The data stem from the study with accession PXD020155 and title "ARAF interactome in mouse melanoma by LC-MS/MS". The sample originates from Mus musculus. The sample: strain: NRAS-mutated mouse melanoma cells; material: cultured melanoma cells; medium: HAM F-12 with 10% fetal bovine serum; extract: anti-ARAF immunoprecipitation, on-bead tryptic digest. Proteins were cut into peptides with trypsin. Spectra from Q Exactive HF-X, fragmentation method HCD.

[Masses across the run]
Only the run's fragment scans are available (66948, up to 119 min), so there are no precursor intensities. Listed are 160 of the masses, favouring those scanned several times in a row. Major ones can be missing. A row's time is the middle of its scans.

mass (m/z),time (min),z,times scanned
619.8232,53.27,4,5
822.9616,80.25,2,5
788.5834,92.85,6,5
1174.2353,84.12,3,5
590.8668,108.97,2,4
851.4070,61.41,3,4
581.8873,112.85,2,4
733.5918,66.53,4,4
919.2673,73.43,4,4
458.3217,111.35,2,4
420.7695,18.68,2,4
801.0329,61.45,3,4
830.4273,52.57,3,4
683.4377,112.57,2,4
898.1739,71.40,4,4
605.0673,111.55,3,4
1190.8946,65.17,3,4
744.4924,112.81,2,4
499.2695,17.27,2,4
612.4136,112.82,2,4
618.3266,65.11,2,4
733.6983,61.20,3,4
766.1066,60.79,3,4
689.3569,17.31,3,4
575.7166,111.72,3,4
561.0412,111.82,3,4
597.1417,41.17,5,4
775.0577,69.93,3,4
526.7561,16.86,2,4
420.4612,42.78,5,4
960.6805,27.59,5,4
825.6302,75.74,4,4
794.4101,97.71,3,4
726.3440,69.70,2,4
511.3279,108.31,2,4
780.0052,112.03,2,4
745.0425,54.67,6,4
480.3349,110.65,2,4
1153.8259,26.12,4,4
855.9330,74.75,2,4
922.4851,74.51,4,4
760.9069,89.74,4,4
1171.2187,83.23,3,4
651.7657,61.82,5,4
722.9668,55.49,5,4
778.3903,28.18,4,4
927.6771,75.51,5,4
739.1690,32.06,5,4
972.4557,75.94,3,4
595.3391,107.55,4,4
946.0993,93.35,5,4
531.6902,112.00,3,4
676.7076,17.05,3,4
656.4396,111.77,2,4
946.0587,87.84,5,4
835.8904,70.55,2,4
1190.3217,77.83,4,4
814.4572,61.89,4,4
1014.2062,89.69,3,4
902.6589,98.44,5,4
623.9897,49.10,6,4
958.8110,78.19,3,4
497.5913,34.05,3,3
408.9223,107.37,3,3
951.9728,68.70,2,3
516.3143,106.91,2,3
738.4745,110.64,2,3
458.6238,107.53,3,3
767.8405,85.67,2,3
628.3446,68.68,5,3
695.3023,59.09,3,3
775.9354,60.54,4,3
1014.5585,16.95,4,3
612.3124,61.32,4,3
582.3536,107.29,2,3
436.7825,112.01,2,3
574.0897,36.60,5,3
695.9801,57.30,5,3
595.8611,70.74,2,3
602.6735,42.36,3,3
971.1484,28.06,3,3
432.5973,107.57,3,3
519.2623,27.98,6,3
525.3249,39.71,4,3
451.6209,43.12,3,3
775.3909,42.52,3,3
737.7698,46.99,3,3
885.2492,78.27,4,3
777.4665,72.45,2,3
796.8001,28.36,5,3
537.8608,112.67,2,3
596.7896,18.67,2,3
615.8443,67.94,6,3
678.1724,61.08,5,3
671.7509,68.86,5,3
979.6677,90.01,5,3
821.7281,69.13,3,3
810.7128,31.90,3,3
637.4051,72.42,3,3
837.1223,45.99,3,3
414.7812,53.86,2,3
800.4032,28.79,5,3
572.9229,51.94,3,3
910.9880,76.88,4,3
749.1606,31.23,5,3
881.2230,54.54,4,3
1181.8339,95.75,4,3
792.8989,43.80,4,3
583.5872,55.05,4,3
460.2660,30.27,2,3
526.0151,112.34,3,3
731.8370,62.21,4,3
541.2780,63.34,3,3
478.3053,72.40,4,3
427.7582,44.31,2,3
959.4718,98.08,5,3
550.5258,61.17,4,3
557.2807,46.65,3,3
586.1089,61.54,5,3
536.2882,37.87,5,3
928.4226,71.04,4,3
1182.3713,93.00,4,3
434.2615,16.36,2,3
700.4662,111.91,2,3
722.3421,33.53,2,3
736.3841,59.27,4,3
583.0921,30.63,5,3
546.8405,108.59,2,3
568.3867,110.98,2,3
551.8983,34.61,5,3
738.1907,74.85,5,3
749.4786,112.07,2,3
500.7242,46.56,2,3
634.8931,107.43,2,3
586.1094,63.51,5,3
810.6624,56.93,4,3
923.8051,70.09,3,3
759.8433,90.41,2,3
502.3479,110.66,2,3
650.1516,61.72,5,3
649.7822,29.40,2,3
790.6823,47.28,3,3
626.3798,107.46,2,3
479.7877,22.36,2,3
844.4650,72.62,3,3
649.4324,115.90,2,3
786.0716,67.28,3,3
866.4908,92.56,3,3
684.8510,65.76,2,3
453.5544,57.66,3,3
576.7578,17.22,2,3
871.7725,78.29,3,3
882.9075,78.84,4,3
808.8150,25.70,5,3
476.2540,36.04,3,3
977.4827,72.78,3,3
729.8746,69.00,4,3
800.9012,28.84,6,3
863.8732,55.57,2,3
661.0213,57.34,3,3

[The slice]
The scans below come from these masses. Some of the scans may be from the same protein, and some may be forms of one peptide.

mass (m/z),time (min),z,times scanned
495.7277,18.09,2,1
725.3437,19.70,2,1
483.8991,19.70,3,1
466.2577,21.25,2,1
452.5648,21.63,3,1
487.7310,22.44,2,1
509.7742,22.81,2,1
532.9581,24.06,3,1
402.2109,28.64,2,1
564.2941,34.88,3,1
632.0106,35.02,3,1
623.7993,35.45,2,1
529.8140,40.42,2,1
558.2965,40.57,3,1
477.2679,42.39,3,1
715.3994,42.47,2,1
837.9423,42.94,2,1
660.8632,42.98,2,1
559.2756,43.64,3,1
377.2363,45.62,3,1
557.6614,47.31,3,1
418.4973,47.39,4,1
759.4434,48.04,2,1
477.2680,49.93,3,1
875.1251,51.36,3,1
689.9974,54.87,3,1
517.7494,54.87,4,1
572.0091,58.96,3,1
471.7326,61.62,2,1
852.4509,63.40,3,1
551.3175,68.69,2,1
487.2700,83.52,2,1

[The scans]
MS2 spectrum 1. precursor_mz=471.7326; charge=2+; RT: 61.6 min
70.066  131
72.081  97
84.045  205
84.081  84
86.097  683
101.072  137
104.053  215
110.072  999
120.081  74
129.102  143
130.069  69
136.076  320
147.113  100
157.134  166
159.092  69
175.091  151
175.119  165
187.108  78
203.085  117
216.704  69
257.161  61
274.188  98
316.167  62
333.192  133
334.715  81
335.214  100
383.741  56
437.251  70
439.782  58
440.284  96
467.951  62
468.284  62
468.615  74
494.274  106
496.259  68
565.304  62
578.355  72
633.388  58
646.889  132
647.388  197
What each peak is: 147.113 is y1 +K, 333.192 is y2 +W, 496.259 is y3 +Y, 203.085 is b2 +MA, 316.167 is b3 +I, 129.102 is y1-H2O, 175.091 is a2, 84.081 is immonium K-NH3, 86.097 is immonium L/I, 104.053 is immonium M, 136.076 is immonium Y, 159.092 is immonium W
Best hit: MAIMYWK
Certainty: 0.99
Source protein: Mediator of RNA polymerase II transcription subunit 1 (Med1, Q925J9)

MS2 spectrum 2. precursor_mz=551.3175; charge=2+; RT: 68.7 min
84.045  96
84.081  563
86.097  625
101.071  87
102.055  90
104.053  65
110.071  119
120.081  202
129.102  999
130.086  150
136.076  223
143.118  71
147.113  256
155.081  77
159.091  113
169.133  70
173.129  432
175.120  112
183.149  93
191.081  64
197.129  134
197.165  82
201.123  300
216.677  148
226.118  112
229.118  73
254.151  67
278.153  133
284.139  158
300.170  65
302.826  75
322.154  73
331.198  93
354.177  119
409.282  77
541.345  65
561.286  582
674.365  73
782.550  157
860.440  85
What each peak is: 147.113 is y1 +K, 278.153 is y2 +M, 561.286 is y4 +PW, 674.365 is y5 +I, 860.440 is y6 +W, 541.345 is b4, 129.102 is y1-H2O, 130.086 is y1-NH3, 84.081 is immonium K-NH3, 86.097 is immonium L/I, 104.053 is immonium M, 159.091 is immonium W
Best hit: KLWIPWMK
Certainty: 0.99
Source protein: Filamin A-interacting protein 1-like (Filip1l, Q6P6L0)

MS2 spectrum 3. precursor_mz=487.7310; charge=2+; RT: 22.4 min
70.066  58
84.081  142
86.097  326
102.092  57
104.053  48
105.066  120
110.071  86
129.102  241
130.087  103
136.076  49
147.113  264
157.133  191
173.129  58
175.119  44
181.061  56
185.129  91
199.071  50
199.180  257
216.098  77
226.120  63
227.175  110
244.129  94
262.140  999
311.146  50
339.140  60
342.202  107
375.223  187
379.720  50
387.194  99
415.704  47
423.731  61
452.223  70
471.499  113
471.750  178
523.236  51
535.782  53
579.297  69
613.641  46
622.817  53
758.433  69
What each peak is: 147.113 is y1 +K, 523.236 is y4 +MNM, 387.194 is y6^2+ +HL, 415.704 is y7^2+ +G, 339.140 is b4, 452.223 is b5 +L, 129.102 is y1-H2O, 130.087 is y1-NH3, 311.146 is a4, 84.081 is immonium K-NH3, 86.097 is immonium L/I, 104.053 is immonium M, 110.071 is immonium H
Best hit: SGGHLMNMK
Certainty: 0.99
Source protein: Mediator of RNA polymerase II transcription subunit 1 (Med1, Q925J9)

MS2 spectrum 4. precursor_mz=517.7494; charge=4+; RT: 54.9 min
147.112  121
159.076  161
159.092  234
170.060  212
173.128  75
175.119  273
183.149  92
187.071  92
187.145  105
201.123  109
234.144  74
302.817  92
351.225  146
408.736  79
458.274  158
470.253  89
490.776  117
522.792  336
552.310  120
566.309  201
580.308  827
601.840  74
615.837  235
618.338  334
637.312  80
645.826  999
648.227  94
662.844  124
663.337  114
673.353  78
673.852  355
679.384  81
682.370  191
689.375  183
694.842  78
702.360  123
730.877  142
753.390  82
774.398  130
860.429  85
What each peak is: 175.119 is y1 +R, 351.225 is y5^2+, 408.736 is y6^2+ +D, 458.274 is y7^2+ +V, 522.792 is y8^2+ +E, 580.308 is y9^2+ +D, 645.826 is y10^2+ +M, 702.360 is y11^2+ +I, 730.877 is y12^2+ +G, 774.398 is y13^2+ +S, 187.071 is b2 +GE, 637.312 is y10-NH3^2+, 648.227 is b7-NH3, 159.076 is a2
Best hit: GEYGNSGIMDEVDELRKR
Certainty: 0.99
Source protein: Filamin A-interacting protein 1-like (Filip1l, Q6P6L0)

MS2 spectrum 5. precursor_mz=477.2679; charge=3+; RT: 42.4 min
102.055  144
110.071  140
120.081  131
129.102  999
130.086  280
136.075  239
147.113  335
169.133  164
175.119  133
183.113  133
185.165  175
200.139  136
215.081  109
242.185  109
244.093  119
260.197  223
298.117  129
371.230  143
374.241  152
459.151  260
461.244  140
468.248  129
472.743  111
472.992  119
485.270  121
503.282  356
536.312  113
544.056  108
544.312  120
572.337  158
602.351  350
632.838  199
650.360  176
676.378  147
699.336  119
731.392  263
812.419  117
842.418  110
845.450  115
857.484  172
What each peak is: 147.113 is y1 +K, 260.197 is y2 +L, 374.241 is y3 +N, 503.282 is y4 +E, 602.351 is y5 +V, 731.392 is y6 +E, 242.185 is b2 +IK, 371.230 is b3 +E, 129.102 is y1-H2O, 130.086 is y1-NH3, 485.270 is y4-H2O, 842.418 is y7-NH3, 102.055 is immonium E
Best hit: IKELSQEVENLK
Certainty: 0.99
Source protein: Filamin A-interacting protein 1-like (Filip1l, Q6P6L0)

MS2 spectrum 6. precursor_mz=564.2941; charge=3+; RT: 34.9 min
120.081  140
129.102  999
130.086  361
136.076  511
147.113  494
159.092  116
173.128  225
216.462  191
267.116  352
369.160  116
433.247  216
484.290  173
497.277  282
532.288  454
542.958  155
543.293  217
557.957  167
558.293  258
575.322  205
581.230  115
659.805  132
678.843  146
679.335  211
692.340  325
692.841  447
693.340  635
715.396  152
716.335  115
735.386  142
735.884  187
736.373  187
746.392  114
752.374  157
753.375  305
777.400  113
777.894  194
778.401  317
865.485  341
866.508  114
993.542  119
What each peak is: 147.113 is y1 +K, 746.392 is y6, 484.290 is b4, 659.805 is b11^2+, 716.335 is b12^2+ +L, 129.102 is y1-H2O, 130.086 is y1-NH3, 120.081 is b2-NH3^2+, 542.958 is parent-CH4SO^3+, 558.293 is parent-H2O^3+, 543.293 is parent-CH4SO^3+ isotope
Best hit: RVLDM[+15.9949]EGKDEELIK
Certainty: 0.90
Source protein: Filamin A-interacting protein 1-like (Filip1l, Q6P6L0)

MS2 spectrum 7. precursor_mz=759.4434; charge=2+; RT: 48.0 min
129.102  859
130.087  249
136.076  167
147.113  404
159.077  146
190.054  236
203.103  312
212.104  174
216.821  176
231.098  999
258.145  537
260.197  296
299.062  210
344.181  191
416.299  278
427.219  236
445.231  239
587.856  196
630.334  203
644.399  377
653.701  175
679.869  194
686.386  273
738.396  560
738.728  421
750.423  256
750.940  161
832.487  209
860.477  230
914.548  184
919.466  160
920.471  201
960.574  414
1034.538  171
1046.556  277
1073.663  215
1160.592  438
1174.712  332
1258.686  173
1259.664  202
What each peak is: 147.113 is y1 +K, 260.197 is y2 +L, 832.487 is y7, 960.574 is y8 +K, 1073.663 is y9 +L, 1174.712 is y10 +T, 587.856 is y10^2+, 644.399 is y11^2+ +I, 231.098 is b2 +TE, 344.181 is b3 +I, 445.231 is b4 +T, 1258.686 is b11, 686.386 is b12^2+ +L, 129.102 is y1-H2O, 130.087 is y1-NH3, 427.219 is b4-H2O, 203.103 is a2
Best hit: TEITLKDDLTKLK
Certainty: 0.99
Source protein: Filamin A-interacting protein 1-like (Filip1l, Q6P6L0)

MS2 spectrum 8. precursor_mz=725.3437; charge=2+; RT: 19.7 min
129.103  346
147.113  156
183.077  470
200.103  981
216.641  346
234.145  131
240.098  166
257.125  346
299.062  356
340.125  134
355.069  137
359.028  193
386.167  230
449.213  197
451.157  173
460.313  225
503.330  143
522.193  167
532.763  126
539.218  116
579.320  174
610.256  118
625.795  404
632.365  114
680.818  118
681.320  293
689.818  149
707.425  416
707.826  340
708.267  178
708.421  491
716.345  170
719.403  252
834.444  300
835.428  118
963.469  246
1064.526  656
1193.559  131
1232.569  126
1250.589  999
What each peak is: 147.113 is y1 +K, 234.145 is y2 +S, 503.330 is y4 +RL, 632.365 is y5 +E, 719.403 is y6 +S, 834.444 is y7 +D, 963.469 is y8 +E, 1064.526 is y9 +T, 532.763 is y9^2+, 1193.559 is y10 +E, 1250.589 is y11 +G, 625.795 is y11^2+, 689.818 is y12^2+ +Q, 200.103 is b2 +AQ, 257.125 is b3 +G, 386.167 is b4 +E, 129.103 is y1-H2O, 1232.569 is y11-H2O, 680.818 is y12-H2O^2+, 681.320 is y12-NH3^2+, 183.077 is b2-NH3, 240.098 is b3-NH3, 716.345 is parent-H2O^2+
Best hit: AQGETEDSERLSK
Certainty: 0.99
Source protein: Mediator of RNA polymerase II transcription subunit 1 (Med1, Q925J9)

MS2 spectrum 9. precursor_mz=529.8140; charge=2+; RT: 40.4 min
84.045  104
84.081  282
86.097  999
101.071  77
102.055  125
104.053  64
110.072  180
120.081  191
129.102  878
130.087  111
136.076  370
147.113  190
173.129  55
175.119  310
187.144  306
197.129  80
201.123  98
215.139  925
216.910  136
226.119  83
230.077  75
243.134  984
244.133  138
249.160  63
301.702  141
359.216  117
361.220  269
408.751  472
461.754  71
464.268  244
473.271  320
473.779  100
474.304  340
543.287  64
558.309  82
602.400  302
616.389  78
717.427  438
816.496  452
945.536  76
What each peak is: 175.119 is y1 +R, 361.220 is y3 +SV, 474.304 is y4 +L, 602.400 is y5 +K, 301.702 is y5^2+, 717.427 is y6 +D, 359.216 is y6^2+, 816.496 is y7 +V, 408.751 is y7^2+, 945.536 is y8 +E, 473.271 is y8^2+, 243.134 is b2 +LE, 464.268 is y8-H2O^2+, 215.139 is a2, 173.129 is LS-CO internal, 201.123 is LS internal, 84.045 is immonium E-H2O, 84.081 is immonium K-NH3, 86.097 is immonium L/I, 102.055 is immonium E
Best hit: LEVDKLSVR
Certainty: 0.99
Source protein: Filamin A-interacting protein 1-like (Filip1l, Q6P6L0)

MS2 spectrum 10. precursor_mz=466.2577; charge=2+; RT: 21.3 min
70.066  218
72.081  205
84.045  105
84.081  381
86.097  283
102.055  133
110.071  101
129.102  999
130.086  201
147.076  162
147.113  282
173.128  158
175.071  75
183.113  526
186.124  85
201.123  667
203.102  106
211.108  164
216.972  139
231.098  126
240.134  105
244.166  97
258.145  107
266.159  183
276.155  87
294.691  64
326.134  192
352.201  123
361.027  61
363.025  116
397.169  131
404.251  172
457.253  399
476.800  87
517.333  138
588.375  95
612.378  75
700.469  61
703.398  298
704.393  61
What each peak is: 147.113 is y1 +K, 276.155 is y2 +E, 404.251 is y3 +K, 517.333 is y4 +L, 588.375 is y5 +A, 294.691 is y5^2+, 703.398 is y6 +D, 352.201 is y6^2+, 129.102 is y1-H2O, 130.086 is y1-NH3, 258.145 is y2-H2O, 211.108 is b2-H2O, 326.134 is b3-H2O, 397.169 is b4-H2O, 102.055 is a1, 201.123 is a2, 457.253 is parent-H2O^2+, 72.081 is immonium V, 84.045 is immonium E-H2O, 84.081 is immonium K-NH3, 86.097 is immonium L/I
Best hit: EVDALKEK
Certainty: 0.99
Source protein: Filamin A-interacting protein 1-like (Filip1l, Q6P6L0)

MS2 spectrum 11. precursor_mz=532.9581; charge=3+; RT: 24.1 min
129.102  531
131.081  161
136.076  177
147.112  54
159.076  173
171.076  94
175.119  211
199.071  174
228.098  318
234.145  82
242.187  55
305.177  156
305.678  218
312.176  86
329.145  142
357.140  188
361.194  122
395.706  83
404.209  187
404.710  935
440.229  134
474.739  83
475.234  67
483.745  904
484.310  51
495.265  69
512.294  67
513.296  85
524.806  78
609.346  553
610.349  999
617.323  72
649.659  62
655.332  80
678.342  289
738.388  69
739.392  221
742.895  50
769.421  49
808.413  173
What each peak is: 147.112 is y1 +K, 234.145 is y2 +S, 769.421 is y7, 678.342 is y12^2+, 495.265 is y13^3+ +K, 242.187 is b2 +LK, 129.102 is y1-H2O
Best hit: LKAEEEKGHDLLSK
Certainty: 0.90
Source protein: Filamin A-interacting protein 1-like (Filip1l, Q6P6L0)

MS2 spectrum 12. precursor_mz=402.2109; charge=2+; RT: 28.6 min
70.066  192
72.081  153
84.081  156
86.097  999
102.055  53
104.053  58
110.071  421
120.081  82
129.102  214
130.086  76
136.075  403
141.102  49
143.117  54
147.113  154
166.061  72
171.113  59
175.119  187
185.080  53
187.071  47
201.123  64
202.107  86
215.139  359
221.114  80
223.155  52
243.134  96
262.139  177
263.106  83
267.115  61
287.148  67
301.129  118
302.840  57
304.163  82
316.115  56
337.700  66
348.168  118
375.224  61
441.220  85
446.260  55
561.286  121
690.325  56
What each peak is: 147.113 is y1 +K, 262.139 is y2 +D, 375.224 is y3 +L, 446.260 is y4 +A, 561.286 is y5 +D, 690.325 is y6 +E, 243.134 is b2 +LE, 129.102 is y1-H2O, 130.086 is y1-NH3, 215.139 is a2, 316.115 is EDA internal, 84.081 is immonium K-NH3, 86.097 is immonium L/I, 102.055 is immonium E
Best hit: LEDALDK
Certainty: 0.99
Source protein: Filamin A-interacting protein 1-like (Filip1l, Q6P6L0)

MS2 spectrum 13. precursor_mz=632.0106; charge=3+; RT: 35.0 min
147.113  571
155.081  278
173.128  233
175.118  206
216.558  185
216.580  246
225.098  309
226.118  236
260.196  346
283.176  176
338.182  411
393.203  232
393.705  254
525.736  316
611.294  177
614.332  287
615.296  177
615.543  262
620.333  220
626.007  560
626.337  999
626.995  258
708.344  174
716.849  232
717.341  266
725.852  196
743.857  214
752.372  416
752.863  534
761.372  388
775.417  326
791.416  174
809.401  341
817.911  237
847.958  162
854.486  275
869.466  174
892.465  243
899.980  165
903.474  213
What each peak is: 147.113 is y1 +K, 260.196 is y2 +L, 775.417 is y7, 903.474 is y8 +Q, 847.958 is y15^2+, 854.486 is b8, 725.852 is b13^2+, 761.372 is b14^2+ +A, 817.911 is b15^2+ +L, 716.849 is b13-H2O^2+, 717.341 is b13-NH3^2+, 752.372 is b14-H2O^2+, 752.863 is b14-NH3^2+, 809.401 is b15-NH3^2+, 626.007 is parent-H2O^3+, 626.337 is parent-NH3^3+, 225.098 is SH internal, 338.182 is LSH internal
Best hit: QAQARVLSHQDDTALLK
Certainty: 0.99
Source protein: Cullin-5 (Cul5, Q9D5V5)

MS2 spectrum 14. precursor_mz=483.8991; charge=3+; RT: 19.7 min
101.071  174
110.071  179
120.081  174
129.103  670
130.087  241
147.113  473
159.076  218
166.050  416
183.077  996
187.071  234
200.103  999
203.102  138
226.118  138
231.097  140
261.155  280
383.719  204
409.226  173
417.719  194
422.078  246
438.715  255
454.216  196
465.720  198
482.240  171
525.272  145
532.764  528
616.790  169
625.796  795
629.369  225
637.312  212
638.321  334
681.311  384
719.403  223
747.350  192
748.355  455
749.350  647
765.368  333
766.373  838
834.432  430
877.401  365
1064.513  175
The same neutral mass as scan 8, at another charge and at about the same time. Recurring here: scan 8's b2, y1, y6, y7, y9, y9^2+ and y11^2+.
What each peak is: 147.113 is y1 +K, 719.403 is y6, 834.432 is y7 +D, 417.719 is y7^2+, 482.240 is y8^2+ +E, 1064.513 is y9 +T, 532.764 is y9^2+, 625.796 is y11^2+ +GE, 200.103 is b2 +AQ, 129.103 is y1-H2O, 130.087 is y1-NH3, 616.790 is y11-H2O^2+, 681.311 is y12-NH3^2+, 183.077 is b2-NH3, 159.076 is GE-CO internal, 187.071 is GE internal, 203.102 is ET-CO internal, 231.097 is ET internal, 101.071 is immonium Q
Best hit: AQGETEDSERLSK
Certainty: 0.99
Source protein: Mediator of RNA polymerase II transcription subunit 1 (Med1, Q925J9)

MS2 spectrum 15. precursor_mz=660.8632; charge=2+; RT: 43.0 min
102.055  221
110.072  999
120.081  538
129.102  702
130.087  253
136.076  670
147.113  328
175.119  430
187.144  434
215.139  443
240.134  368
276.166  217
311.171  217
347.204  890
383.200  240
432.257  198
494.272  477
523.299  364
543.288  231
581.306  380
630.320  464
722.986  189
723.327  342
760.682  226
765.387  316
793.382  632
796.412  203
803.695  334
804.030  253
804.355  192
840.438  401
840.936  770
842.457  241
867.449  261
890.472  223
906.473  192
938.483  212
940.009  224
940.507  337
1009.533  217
What each peak is: 147.113 is y1 +K, 432.257 is y3 +ER, 906.473 is y7, 215.139 is b2 +TL, 129.102 is y1-H2O, 130.087 is y1-NH3, 494.272 is y8-H2O^2+, 187.144 is a2, 102.055 is immonium E
Best hit: TLTVM[+15.9949]LVDERK
Certainty: 0.90
Source protein: Filamin A-interacting protein 1-like (Filip1l, Q6P6L0)

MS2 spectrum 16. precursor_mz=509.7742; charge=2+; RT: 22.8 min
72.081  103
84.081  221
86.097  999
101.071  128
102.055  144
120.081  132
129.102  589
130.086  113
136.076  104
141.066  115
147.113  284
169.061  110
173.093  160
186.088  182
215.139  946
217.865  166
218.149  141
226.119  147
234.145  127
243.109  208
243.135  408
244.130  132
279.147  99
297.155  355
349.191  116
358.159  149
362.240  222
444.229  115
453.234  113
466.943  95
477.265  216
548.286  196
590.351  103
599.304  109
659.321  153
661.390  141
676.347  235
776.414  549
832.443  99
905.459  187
Against scan 12, this peptide measures about 215.13 Da heavier. Recurring here: that scan's b2 and y1. Shifted by that mass: scan 12's y2 to 477.265 (y4 here), y3 to 590.351 (y5 here), y4 to 661.390 (y6 here), y5 to 776.414 (y7 here), y6 to 905.459 (y8 here).
What each peak is: 147.113 is y1 +K, 234.145 is y2 +S, 362.240 is y3 +K, 477.265 is y4 +D, 590.351 is y5 +L, 661.390 is y6 +A, 776.414 is y7 +D, 905.459 is y8 +E, 453.234 is y8^2+, 243.135 is b2 +LE, 358.159 is b3 +D, 129.102 is y1-H2O, 130.086 is y1-NH3, 444.229 is y8-H2O^2+, 215.139 is a2, 244.130 is DK internal, 84.081 is immonium K-NH3, 86.097 is immonium L/I, 102.055 is immonium E
Best hit: LEDALDKSK
Certainty: 0.99
Source protein: Filamin A-interacting protein 1-like (Filip1l, Q6P6L0)
Looks chimeric with: ANGVQAQMAK, charge 2, m/z 509.26; its peaks: 186.088 is b2, 218.149 is y2, 243.109 is b3, 349.191 is y3, 548.286 is y5, 676.347 is y6

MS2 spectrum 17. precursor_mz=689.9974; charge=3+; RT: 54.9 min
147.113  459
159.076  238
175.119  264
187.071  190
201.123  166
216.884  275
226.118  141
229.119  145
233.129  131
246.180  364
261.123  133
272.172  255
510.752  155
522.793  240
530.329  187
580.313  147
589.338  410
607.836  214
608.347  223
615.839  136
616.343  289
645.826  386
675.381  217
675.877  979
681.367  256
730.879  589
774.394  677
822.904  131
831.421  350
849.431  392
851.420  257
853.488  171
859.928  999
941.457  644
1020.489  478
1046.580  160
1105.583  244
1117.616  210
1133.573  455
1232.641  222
Same neutral mass as scan 4, in a different charge state and at about the same time. The peaks in common include scan 4's b2, y1, y8^2+, y9^2+, y10^2+, y12^2+ and y13^2+.
What each peak is: 175.119 is y1 +R, 522.793 is y8^2+, 580.313 is y9^2+ +D, 645.826 is y10^2+ +M, 730.879 is y12^2+ +GI, 774.394 is y13^2+ +S, 831.421 is y14^2+ +N, 859.928 is y15^2+ +G, 941.457 is y16^2+ +Y, 187.071 is b2 +GE, 822.904 is y14-NH3^2+, 851.420 is y15-NH3^2+, 159.076 is a2, 201.123 is EV-CO internal, 229.119 is EV internal
Best hit: GEYGNSGIMDEVDELRKR
Certainty: 0.99
Source protein: Filamin A-interacting protein 1-like (Filip1l, Q6P6L0)

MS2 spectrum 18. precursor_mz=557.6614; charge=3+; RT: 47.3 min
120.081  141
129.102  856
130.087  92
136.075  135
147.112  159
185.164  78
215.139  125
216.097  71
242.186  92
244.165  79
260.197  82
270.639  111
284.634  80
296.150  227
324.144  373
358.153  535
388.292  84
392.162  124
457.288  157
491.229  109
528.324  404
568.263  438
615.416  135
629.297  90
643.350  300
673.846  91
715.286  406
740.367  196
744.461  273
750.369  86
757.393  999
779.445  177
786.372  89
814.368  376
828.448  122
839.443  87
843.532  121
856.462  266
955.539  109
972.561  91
Compared with scan 5, this peptide measures about 241.18 Da heavier. Recurring here: scan 5's b2, y1 and y2. Moved by the same mass: that scan's y3 to 615.416 (y5 here), y4 to 744.461 (y6 here), y5 to 843.532 (y7 here), y6 to 972.561 (y8 here).
What each peak is: 147.112 is y1 +K, 260.197 is y2 +L, 388.292 is y3 +K, 615.416 is y5 +NL, 744.461 is y6 +E, 843.532 is y7 +V, 972.561 is y8 +E, 779.445 is y13^2+, 242.186 is b2 +IK, 828.448 is b7, 129.102 is y1-H2O, 130.087 is y1-NH3, 955.539 is y8-NH3
Best hit: IKELSQEVENLKLK
Certainty: 0.99
Source protein: Filamin A-interacting protein 1-like (Filip1l, Q6P6L0)
Looks chimeric with: HWPFM[+15.9949]VVNDAGRPK, charge 3, m/z 557.28; its peaks: 244.165 is y2, 324.144 is b2, 457.288 is y4, 528.324 is y5, 568.263 is b4, 643.350 is y6, 757.393 is y7, 814.368 is b6, 856.462 is y8

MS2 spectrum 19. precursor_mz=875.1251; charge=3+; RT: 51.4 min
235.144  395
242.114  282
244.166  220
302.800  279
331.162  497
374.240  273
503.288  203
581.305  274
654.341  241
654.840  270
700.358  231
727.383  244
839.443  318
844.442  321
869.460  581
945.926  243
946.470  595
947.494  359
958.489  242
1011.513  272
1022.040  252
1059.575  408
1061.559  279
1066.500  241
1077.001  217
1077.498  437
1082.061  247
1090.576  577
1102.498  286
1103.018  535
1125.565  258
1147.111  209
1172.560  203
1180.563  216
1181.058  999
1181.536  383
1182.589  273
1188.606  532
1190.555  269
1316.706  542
What each peak is: 374.240 is y3 +NLK, 503.288 is y4 +E, 946.470 is y8, 1059.575 is y9 +L, 1188.606 is y10 +E, 1316.706 is y11 +K, 1022.040 is y17^2+, 1090.576 is y18^2+ +H, 1147.111 is y19^2+ +L, 331.162 is b4, 581.305 is b6 +LH, 1066.500 is b10, 654.341 is b12^2+ +KI, 839.443 is b15^2+ +KEL, 1011.513 is b18^2+ +SQE, 1125.565 is b20^2+ +VE, 1182.589 is b21^2+ +N, 1082.061 is y18-NH3^2+, 242.114 is b3-H2O, 869.460 is parent-NH3^3+, 654.840 is b12^2+ isotope
Best hit: STAALHQENNKIKELSQEVENLK
Certainty: 0.99
Source protein: Filamin A-interacting protein 1-like (Filip1l, Q6P6L0)

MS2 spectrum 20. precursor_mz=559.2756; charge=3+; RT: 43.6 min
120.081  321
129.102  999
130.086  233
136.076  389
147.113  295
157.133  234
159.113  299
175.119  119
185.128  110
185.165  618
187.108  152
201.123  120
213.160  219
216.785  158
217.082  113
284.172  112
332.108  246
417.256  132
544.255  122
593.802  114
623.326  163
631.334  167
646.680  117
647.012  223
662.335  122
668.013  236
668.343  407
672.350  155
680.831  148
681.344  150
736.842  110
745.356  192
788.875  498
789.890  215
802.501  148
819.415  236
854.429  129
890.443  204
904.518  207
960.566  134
What each peak is: 147.113 is y1 +K, 284.172 is y2 +H, 672.350 is y5 +KEM, 819.415 is y6 +F, 890.443 is y7 +A, 623.326 is y10^2+ +LNQ, 680.831 is y11^2+ +D, 745.356 is y12^2+ +E, 788.875 is y13^2+ +S, 187.108 is b2 +VS, 544.255 is b5 +EDL, 129.102 is y1-H2O, 130.086 is y1-NH3, 736.842 is y12-NH3^2+, 159.113 is a2, 332.108 is SED internal, 120.081 is immonium F
Best hit: VSEDLNQAFKEMHK
Certainty: 0.99
Source protein: Cullin-5 (Cul5, Q9D5V5)

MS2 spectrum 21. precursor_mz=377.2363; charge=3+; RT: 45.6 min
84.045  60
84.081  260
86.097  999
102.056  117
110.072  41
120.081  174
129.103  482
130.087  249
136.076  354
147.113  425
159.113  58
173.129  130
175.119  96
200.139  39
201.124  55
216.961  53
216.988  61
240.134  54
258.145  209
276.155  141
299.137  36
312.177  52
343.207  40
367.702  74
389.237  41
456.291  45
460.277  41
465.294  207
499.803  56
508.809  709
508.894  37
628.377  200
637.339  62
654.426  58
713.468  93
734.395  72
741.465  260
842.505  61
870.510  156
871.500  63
What each peak is: 147.113 is y1 +K, 276.155 is y2 +E, 389.237 is y3 +L, 460.277 is y4 +A, 465.294 is y8^2+, 508.809 is y9^2+ +S, 201.124 is b2 +LS, 456.291 is b4 +VR, 741.465 is b7 +ITA, 129.103 is y1-H2O, 130.087 is y1-NH3, 258.145 is y2-H2O, 499.803 is y9-H2O^2+, 173.129 is a2, 713.468 is a7, 343.207 is SVR internal, 84.045 is immonium E-H2O, 84.081 is immonium K-NH3, 86.097 is immonium L/I, 102.056 is immonium E
Best hit: LSVRITALEK
Certainty: 0.99
Source protein: Filamin A-interacting protein 1-like (Filip1l, Q6P6L0)

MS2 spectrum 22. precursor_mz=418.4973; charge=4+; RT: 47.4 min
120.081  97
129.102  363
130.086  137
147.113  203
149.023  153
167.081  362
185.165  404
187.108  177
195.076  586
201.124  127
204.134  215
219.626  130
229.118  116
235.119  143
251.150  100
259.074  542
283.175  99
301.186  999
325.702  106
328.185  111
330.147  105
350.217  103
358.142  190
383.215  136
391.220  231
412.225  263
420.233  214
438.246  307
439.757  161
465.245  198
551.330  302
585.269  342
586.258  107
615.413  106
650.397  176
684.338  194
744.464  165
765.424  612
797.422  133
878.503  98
Same neutral mass as scan 18, at another charge and at about the same time. Recurring here: scan 18's y1, y5 and y6.
What each peak is: 147.113 is y1 +K, 615.413 is y5, 744.464 is y6 +E, 129.102 is y1-H2O, 130.086 is y1-NH3
Best hit: IKELSQEVENLKLK
Certainty: 0.60
Source protein: Filamin A-interacting protein 1-like (Filip1l, Q6P6L0), if the peptide is right
Looks chimeric with: QM[+15.9949]VIDVLHPGK, charge 3, m/z 418.23; its peaks: 204.134 is y2, 301.186 is y3, 438.246 is y4, 551.330 is y5, 650.397 is y6, 765.424 is y7

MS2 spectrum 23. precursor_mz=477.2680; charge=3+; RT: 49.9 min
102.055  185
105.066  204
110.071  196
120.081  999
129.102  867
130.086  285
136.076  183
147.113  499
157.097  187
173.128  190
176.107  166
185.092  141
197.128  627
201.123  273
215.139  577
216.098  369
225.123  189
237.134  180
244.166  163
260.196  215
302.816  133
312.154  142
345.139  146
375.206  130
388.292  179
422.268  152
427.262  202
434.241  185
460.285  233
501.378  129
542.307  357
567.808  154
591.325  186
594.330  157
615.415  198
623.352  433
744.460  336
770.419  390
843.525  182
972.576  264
Relative to scan 18, this peptide measures about 241.18 Da lighter. The peaks in common include scan 18's y1, y2, y3, y5, y6, y7 and y8.
What each peak is: 147.113 is y1 +K, 260.196 is y2 +L, 388.292 is y3 +K, 501.378 is y4 +L, 615.415 is y5 +N, 744.460 is y6 +E, 843.525 is y7 +V, 422.268 is y7^2+, 972.576 is y8 +E, 594.330 is y10^2+ +SQ, 129.102 is y1-H2O, 130.086 is y1-NH3, 542.307 is y9-NH3^2+, 225.123 is b2-H2O, 312.154 is b3-H2O, 102.055 is a1, 215.139 is a2, 345.139 is SQE internal
Best hit: ELSQEVENLKLK
Certainty: 0.99
Source protein: Filamin A-interacting protein 1-like (Filip1l, Q6P6L0)

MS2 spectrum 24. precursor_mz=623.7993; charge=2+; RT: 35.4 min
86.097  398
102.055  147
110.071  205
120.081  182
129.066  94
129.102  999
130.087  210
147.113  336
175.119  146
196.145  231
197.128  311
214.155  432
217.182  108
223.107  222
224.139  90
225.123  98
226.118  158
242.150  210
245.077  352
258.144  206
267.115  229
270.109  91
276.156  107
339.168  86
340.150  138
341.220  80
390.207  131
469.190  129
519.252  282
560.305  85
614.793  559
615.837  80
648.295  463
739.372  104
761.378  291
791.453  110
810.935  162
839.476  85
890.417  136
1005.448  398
What each peak is: 175.119 is y1 +R, 390.207 is y3 +TN, 519.252 is y4 +E, 648.295 is y5 +E, 761.378 is y6 +L, 890.417 is y7 +E, 1005.448 is y8 +D, 242.150 is b2 +QI, 224.139 is b2-H2O, 225.123 is b2-NH3, 339.168 is b3-H2O, 340.150 is b3-NH3, 469.190 is b4-NH3, 214.155 is a2, 614.793 is parent-H2O^2+, 245.077 is DE internal, 86.097 is immonium L/I, 102.055 is immonium E
Best hit: QIDELEETNR
Certainty: 0.99
Source protein: Filamin A-interacting protein 1-like (Filip1l, Q6P6L0)

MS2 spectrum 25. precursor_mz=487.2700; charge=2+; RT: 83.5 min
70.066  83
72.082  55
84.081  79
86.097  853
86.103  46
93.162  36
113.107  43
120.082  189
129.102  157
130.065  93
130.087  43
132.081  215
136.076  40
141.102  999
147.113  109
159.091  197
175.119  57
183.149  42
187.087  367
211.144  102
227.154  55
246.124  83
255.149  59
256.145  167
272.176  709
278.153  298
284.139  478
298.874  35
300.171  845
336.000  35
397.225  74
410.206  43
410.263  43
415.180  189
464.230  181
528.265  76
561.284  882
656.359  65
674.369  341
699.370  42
Compared with scan 2, this peptide measures about 128.10 Da lighter. Shared peaks include scan 2's y1, y2, y4 and y5.
What each peak is: 147.113 is y1 +K, 278.153 is y2 +M, 464.230 is y3 +W, 561.284 is y4 +P, 674.369 is y5 +I, 300.171 is b2 +LW, 129.102 is y1-H2O, 130.087 is y1-NH3, 272.176 is a2, 183.149 is IP-CO internal, 211.144 is IP internal, 256.145 is PW-CO internal, 284.139 is PW internal, 397.225 is WIP internal, 415.180 is PWM internal, 528.265 is IPWM internal, 70.066 is immonium P, 84.081 is immonium K-NH3, 86.097 is immonium L/I, 159.091 is immonium W
Best hit: LWIPWMK
Certainty: 0.98
Source protein: Filamin A-interacting protein 1-like (Filip1l, Q6P6L0)

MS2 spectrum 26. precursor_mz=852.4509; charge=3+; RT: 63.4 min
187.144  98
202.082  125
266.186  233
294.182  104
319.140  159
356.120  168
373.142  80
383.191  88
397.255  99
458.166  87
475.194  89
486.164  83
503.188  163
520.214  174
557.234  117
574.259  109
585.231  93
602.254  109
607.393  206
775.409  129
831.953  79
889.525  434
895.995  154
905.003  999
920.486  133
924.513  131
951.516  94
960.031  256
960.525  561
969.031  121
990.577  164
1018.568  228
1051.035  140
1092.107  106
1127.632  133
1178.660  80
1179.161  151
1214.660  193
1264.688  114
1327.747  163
What each peak is: 397.255 is y3 +HIK, 607.393 is y5 +PL, 889.525 is y8 +PGQ, 990.577 is y9 +T, 1127.632 is y10 +H, 1214.660 is y11 +S, 1327.747 is y12 +L, 905.003 is y17^2+, 969.031 is y18^2+ +Q, 1018.568 is y19^2+ +V, 1092.107 is y20^2+ +F, 202.082 is b2 +SN, 520.214 is b5 +GNF, 895.995 is y17-H2O^2+, 960.031 is y18-H2O^2+, 960.525 is y18-NH3^2+, 356.120 is b4-NH3, 503.188 is b5-NH3, 602.254 is b6-NH3, 319.140 is GNF internal, 383.191 is PGDL internal
Best hit: SNGNFVQPGDLVLSHTPGQPLHIK
Certainty: 0.99
Source protein: Filamin A-interacting protein 1-like (Filip1l, Q6P6L0)

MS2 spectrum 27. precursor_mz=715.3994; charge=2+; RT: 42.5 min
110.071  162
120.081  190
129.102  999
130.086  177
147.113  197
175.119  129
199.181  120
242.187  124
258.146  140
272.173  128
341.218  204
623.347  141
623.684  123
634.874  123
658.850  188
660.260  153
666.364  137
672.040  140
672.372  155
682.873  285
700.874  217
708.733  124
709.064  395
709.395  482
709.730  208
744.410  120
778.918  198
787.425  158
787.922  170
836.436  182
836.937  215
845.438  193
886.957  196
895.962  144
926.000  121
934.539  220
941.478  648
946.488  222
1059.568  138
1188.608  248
Compared with scan 18, the neutral mass is about 241.18 Da lighter. The peaks in common include scan 18's b2 and y1. Moved by the same mass, divided by the ion's charge: that scan's y13^2+ to 658.850 (y11^2+ here).
What each peak is: 147.113 is y1 +K, 946.488 is y8, 1059.568 is y9 +L, 1188.608 is y10 +E, 658.850 is y11^2+ +K, 242.187 is b2 +IK, 129.102 is y1-H2O, 130.086 is y1-NH3
Best hit: IKELSQEVENLK
Certainty: 0.90
Source protein: Filamin A-interacting protein 1-like (Filip1l, Q6P6L0)

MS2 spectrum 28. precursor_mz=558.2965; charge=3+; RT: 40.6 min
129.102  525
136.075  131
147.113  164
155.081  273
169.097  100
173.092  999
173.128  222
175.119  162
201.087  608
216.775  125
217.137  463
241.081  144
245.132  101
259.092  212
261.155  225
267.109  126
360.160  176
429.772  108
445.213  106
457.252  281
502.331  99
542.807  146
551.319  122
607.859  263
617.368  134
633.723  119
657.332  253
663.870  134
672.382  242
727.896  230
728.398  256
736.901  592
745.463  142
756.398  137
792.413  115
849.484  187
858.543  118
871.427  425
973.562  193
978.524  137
What each peak is: 147.113 is y1 +K, 261.155 is y2 +N, 502.331 is y4 +KI, 617.368 is y5 +D, 745.463 is y6 +K, 858.543 is y7 +I, 429.772 is y7^2+, 973.562 is y8 +D, 551.319 is y9^2+ +Q, 607.859 is y10^2+ +L, 672.382 is y11^2+ +E, 736.901 is y12^2+ +E, 201.087 is b2 +AE, 129.102 is y1-H2O, 542.807 is y9-NH3^2+, 663.870 is y11-NH3^2+, 727.896 is y12-H2O^2+, 728.398 is y12-NH3^2+, 792.413 is y13-H2O^2+, 173.092 is a2, 241.081 is EE-H2O internal, 259.092 is EE internal
Best hit: AEEELQDIKDKINK
Certainty: 0.99
Source protein: Filamin A-interacting protein 1-like (Filip1l, Q6P6L0)

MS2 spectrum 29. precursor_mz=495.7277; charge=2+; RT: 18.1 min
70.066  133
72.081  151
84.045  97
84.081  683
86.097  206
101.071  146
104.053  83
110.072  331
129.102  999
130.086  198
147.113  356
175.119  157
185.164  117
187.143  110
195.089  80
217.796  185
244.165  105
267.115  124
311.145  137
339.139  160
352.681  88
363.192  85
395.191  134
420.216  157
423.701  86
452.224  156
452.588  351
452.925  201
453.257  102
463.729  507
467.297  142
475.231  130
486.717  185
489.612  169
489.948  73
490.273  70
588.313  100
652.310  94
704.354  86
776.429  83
Against scan 3, the neutral mass is about 15.99 Da heavier. Shared peaks include that scan's b4, b5 and y1. Moved by the same mass, divided by the ion's charge: that scan's y6^2+ to 395.191, y7^2+ to 423.701.
What each peak is: 147.113 is y1 +K, 652.310 is y5, 395.191 is y6^2+ +H, 423.701 is y7^2+ +G, 339.139 is b4, 452.224 is b5 +L, 129.102 is y1-H2O, 130.086 is y1-NH3, 475.231 is y4-CH4SO, 588.313 is y5-CH4SO, 363.192 is y6-CH4SO^2+, 311.145 is a4, 463.729 is parent-CH4SO^2+, 486.717 is parent-H2O^2+, 84.081 is immonium K-NH3, 86.097 is immonium L/I, 104.053 is immonium M, 110.072 is immonium H
Best hit: SGGHLM[+15.9949]NMK
Certainty: 0.65
Next best: SGGHLMNM[+15.9949]K, probability 0.35
Source protein: Mediator of RNA polymerase II transcription subunit 1 (Med1, Q925J9)

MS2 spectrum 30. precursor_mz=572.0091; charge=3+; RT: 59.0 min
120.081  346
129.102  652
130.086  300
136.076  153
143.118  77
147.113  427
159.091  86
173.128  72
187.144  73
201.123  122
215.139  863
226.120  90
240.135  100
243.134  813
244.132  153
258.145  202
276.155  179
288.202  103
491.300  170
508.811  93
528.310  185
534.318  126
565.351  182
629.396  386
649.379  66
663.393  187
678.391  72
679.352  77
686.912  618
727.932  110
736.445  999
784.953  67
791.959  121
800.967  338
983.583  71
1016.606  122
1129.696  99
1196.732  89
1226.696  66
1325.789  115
Against scan 21, the neutral mass is about 584.32 Da heavier. Shared peaks include that scan's y1, y2 and y9^2+. Shifted by that mass: scan 21's b7 to 1325.789 (b12 here).
What each peak is: 147.113 is y1 +K, 276.155 is y2 +E, 1016.606 is y9, 508.811 is y9^2+, 1129.696 is y10 +L, 565.351 is y10^2+, 629.396 is y11^2+ +K, 686.912 is y12^2+ +D, 736.445 is y13^2+ +V, 491.300 is y13^3+, 800.967 is y14^2+ +E, 534.318 is y14^3+, 243.134 is b2 +LE, 1325.789 is b12, 663.393 is b12^2+, 129.102 is y1-H2O, 130.086 is y1-NH3, 258.145 is y2-H2O, 678.391 is y12-NH3^2+, 727.932 is y13-NH3^2+, 791.959 is y14-H2O^2+, 215.139 is a2, 173.128 is LS-CO internal, 201.123 is LS internal
Best hit: LEVDKLSVRITALEK
Certainty: 0.99
Source protein: Filamin A-interacting protein 1-like (Filip1l, Q6P6L0)

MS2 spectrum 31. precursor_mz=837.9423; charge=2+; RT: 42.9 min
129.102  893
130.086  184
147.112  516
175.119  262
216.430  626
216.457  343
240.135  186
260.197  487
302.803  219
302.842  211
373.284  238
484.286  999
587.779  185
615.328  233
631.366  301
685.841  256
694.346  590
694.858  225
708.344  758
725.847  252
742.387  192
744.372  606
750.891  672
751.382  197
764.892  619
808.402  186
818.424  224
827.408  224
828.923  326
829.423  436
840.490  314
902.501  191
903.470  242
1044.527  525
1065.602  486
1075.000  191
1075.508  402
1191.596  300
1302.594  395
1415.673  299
Against scan 6, this peptide measures about 15.99 Da lighter. Shared peaks include that scan's b4 and y1. Shifted by that mass, divided by the ion's charge: scan 6's b12^2+ to 708.344.
What each peak is: 147.112 is y1 +K, 260.197 is y2 +I, 373.284 is y3 +L, 631.366 is y5 +EE, 1191.596 is y10, 484.286 is b4, 615.328 is b5 +M, 744.372 is b6 +E, 1044.527 is b9 +GKD, 1302.594 is b11 +EE, 1415.673 is b12 +L, 708.344 is b12^2+, 764.892 is b13^2+ +I, 129.102 is y1-H2O, 130.086 is y1-NH3, 587.779 is y10-NH3^2+, 750.891 is y13-H2O^2+, 751.382 is y13-NH3^2+, 828.923 is parent-H2O^2+, 829.423 is parent-NH3^2+
Best hit: RVLDMEGKDEELIK
Certainty: 0.99
Source protein: Filamin A-interacting protein 1-like (Filip1l, Q6P6L0)

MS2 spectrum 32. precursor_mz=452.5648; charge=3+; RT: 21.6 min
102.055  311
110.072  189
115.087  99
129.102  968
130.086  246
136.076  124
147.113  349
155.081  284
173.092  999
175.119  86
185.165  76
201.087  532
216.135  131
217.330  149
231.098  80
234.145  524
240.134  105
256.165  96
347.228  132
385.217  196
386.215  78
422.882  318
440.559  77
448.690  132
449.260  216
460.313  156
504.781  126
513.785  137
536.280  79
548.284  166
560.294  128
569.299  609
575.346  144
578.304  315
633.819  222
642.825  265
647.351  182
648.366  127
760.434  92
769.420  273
Against scan 11, this peptide measures about 241.18 Da lighter. Recurring here: scan 11's y1, y2 and y7.
What each peak is: 147.113 is y1 +K, 234.145 is y2 +S, 347.228 is y3 +L, 460.313 is y4 +L, 575.346 is y5 +D, 769.420 is y7 +GH, 385.217 is y7^2+, 449.260 is y8^2+ +K, 513.785 is y9^2+ +E, 578.304 is y10^2+ +E, 642.825 is y11^2+ +E, 201.087 is b2 +AE, 448.690 is b8^2+, 129.102 is y1-H2O, 130.086 is y1-NH3, 216.135 is y2-H2O, 504.781 is y9-H2O^2+, 569.299 is y10-H2O^2+, 633.819 is y11-H2O^2+, 173.092 is a2, 102.055 is immonium E, 110.072 is immonium H
Best hit: AEEEKGHDLLSK
Certainty: 0.99
Source protein: Filamin A-interacting protein 1-like (Filip1l, Q6P6L0)
Looks chimeric with: AAIVYHTK, charge 2, m/z 451.76; its peaks: 256.165 is b3, 548.284 is y4, 647.351 is y5, 760.434 is y6

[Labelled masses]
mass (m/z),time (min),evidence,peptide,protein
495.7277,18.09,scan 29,SGGHLM[+15.9949]NMK (site uncertain),Med1
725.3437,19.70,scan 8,AQGETEDSERLSK,Med1
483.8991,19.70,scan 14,AQGETEDSERLSK,Med1
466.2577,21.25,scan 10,EVDALKEK,Filip1l
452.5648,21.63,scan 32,AEEEKGHDLLSK,Filip1l
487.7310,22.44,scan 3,SGGHLMNMK,Med1
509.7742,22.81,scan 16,LEDALDKSK,Filip1l
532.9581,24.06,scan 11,LKAEEEKGHDLLSK,Filip1l
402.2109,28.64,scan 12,LEDALDK,Filip1l
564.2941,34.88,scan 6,RVLDM[+15.9949]EGKDEELIK,Filip1l
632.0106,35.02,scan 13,QAQARVLSHQDDTALLK,Cul5
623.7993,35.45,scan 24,QIDELEETNR,Filip1l
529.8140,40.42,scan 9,LEVDKLSVR,Filip1l
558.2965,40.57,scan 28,AEEELQDIKDKINK,Filip1l
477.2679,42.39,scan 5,IKELSQEVENLK,Filip1l
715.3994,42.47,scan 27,IKELSQEVENLK,Filip1l
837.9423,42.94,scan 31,RVLDMEGKDEELIK,Filip1l
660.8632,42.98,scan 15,TLTVM[+15.9949]LVDERK,Filip1l
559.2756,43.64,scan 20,VSEDLNQAFKEMHK,Cul5
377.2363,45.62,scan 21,LSVRITALEK,Filip1l
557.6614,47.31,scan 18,IKELSQEVENLKLK,Filip1l
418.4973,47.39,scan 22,IKELSQEVENLKLK (uncertain),"Filip1l, if the peptide is right"
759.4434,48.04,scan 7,TEITLKDDLTKLK,Filip1l
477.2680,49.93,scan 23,ELSQEVENLKLK,Filip1l
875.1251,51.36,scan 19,STAALHQENNKIKELSQEVENLK,Filip1l
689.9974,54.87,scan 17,GEYGNSGIMDEVDELRKR,Filip1l
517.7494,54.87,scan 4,GEYGNSGIMDEVDELRKR,Filip1l
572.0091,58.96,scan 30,LEVDKLSVRITALEK,Filip1l
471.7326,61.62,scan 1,MAIMYWK,Med1
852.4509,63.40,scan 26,SNGNFVQPGDLVLSHTPGQPLHIK,Filip1l
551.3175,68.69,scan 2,KLWIPWMK,Filip1l
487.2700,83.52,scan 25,LWIPWMK,Filip1l

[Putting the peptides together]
- Scans 1, 3, 8, 14 and 29: 3 peptides of Mediator of RNA polymerase II transcription subunit 1 (Med1, Q925J9). These scans cover residues 3-15, 187-193 and 215-223 of its 1575 residues.
- Scans 2, 4, 5, 6, 7, 9, 10, 11, 12, 15, 16, 17, 18, 19, 21, 23, 24, 25, 26, 27, 28, 30, 31 and 32: 21 peptides of Filamin A-interacting protein 1-like (Filip1l, Q6P6L0). These scans cover residues 331-340, 345-389, 413-436, 480-503, 569-582, 612-636, 716-723, 858-865 and 880-903 of its 1131 residues. Scan 22 may belong here too.
- Scans 13 and 20: 2 peptides of Cullin-5 (Cul5, Q9D5V5). These scans cover residues 75-91 and 502-515 of its 780 residues.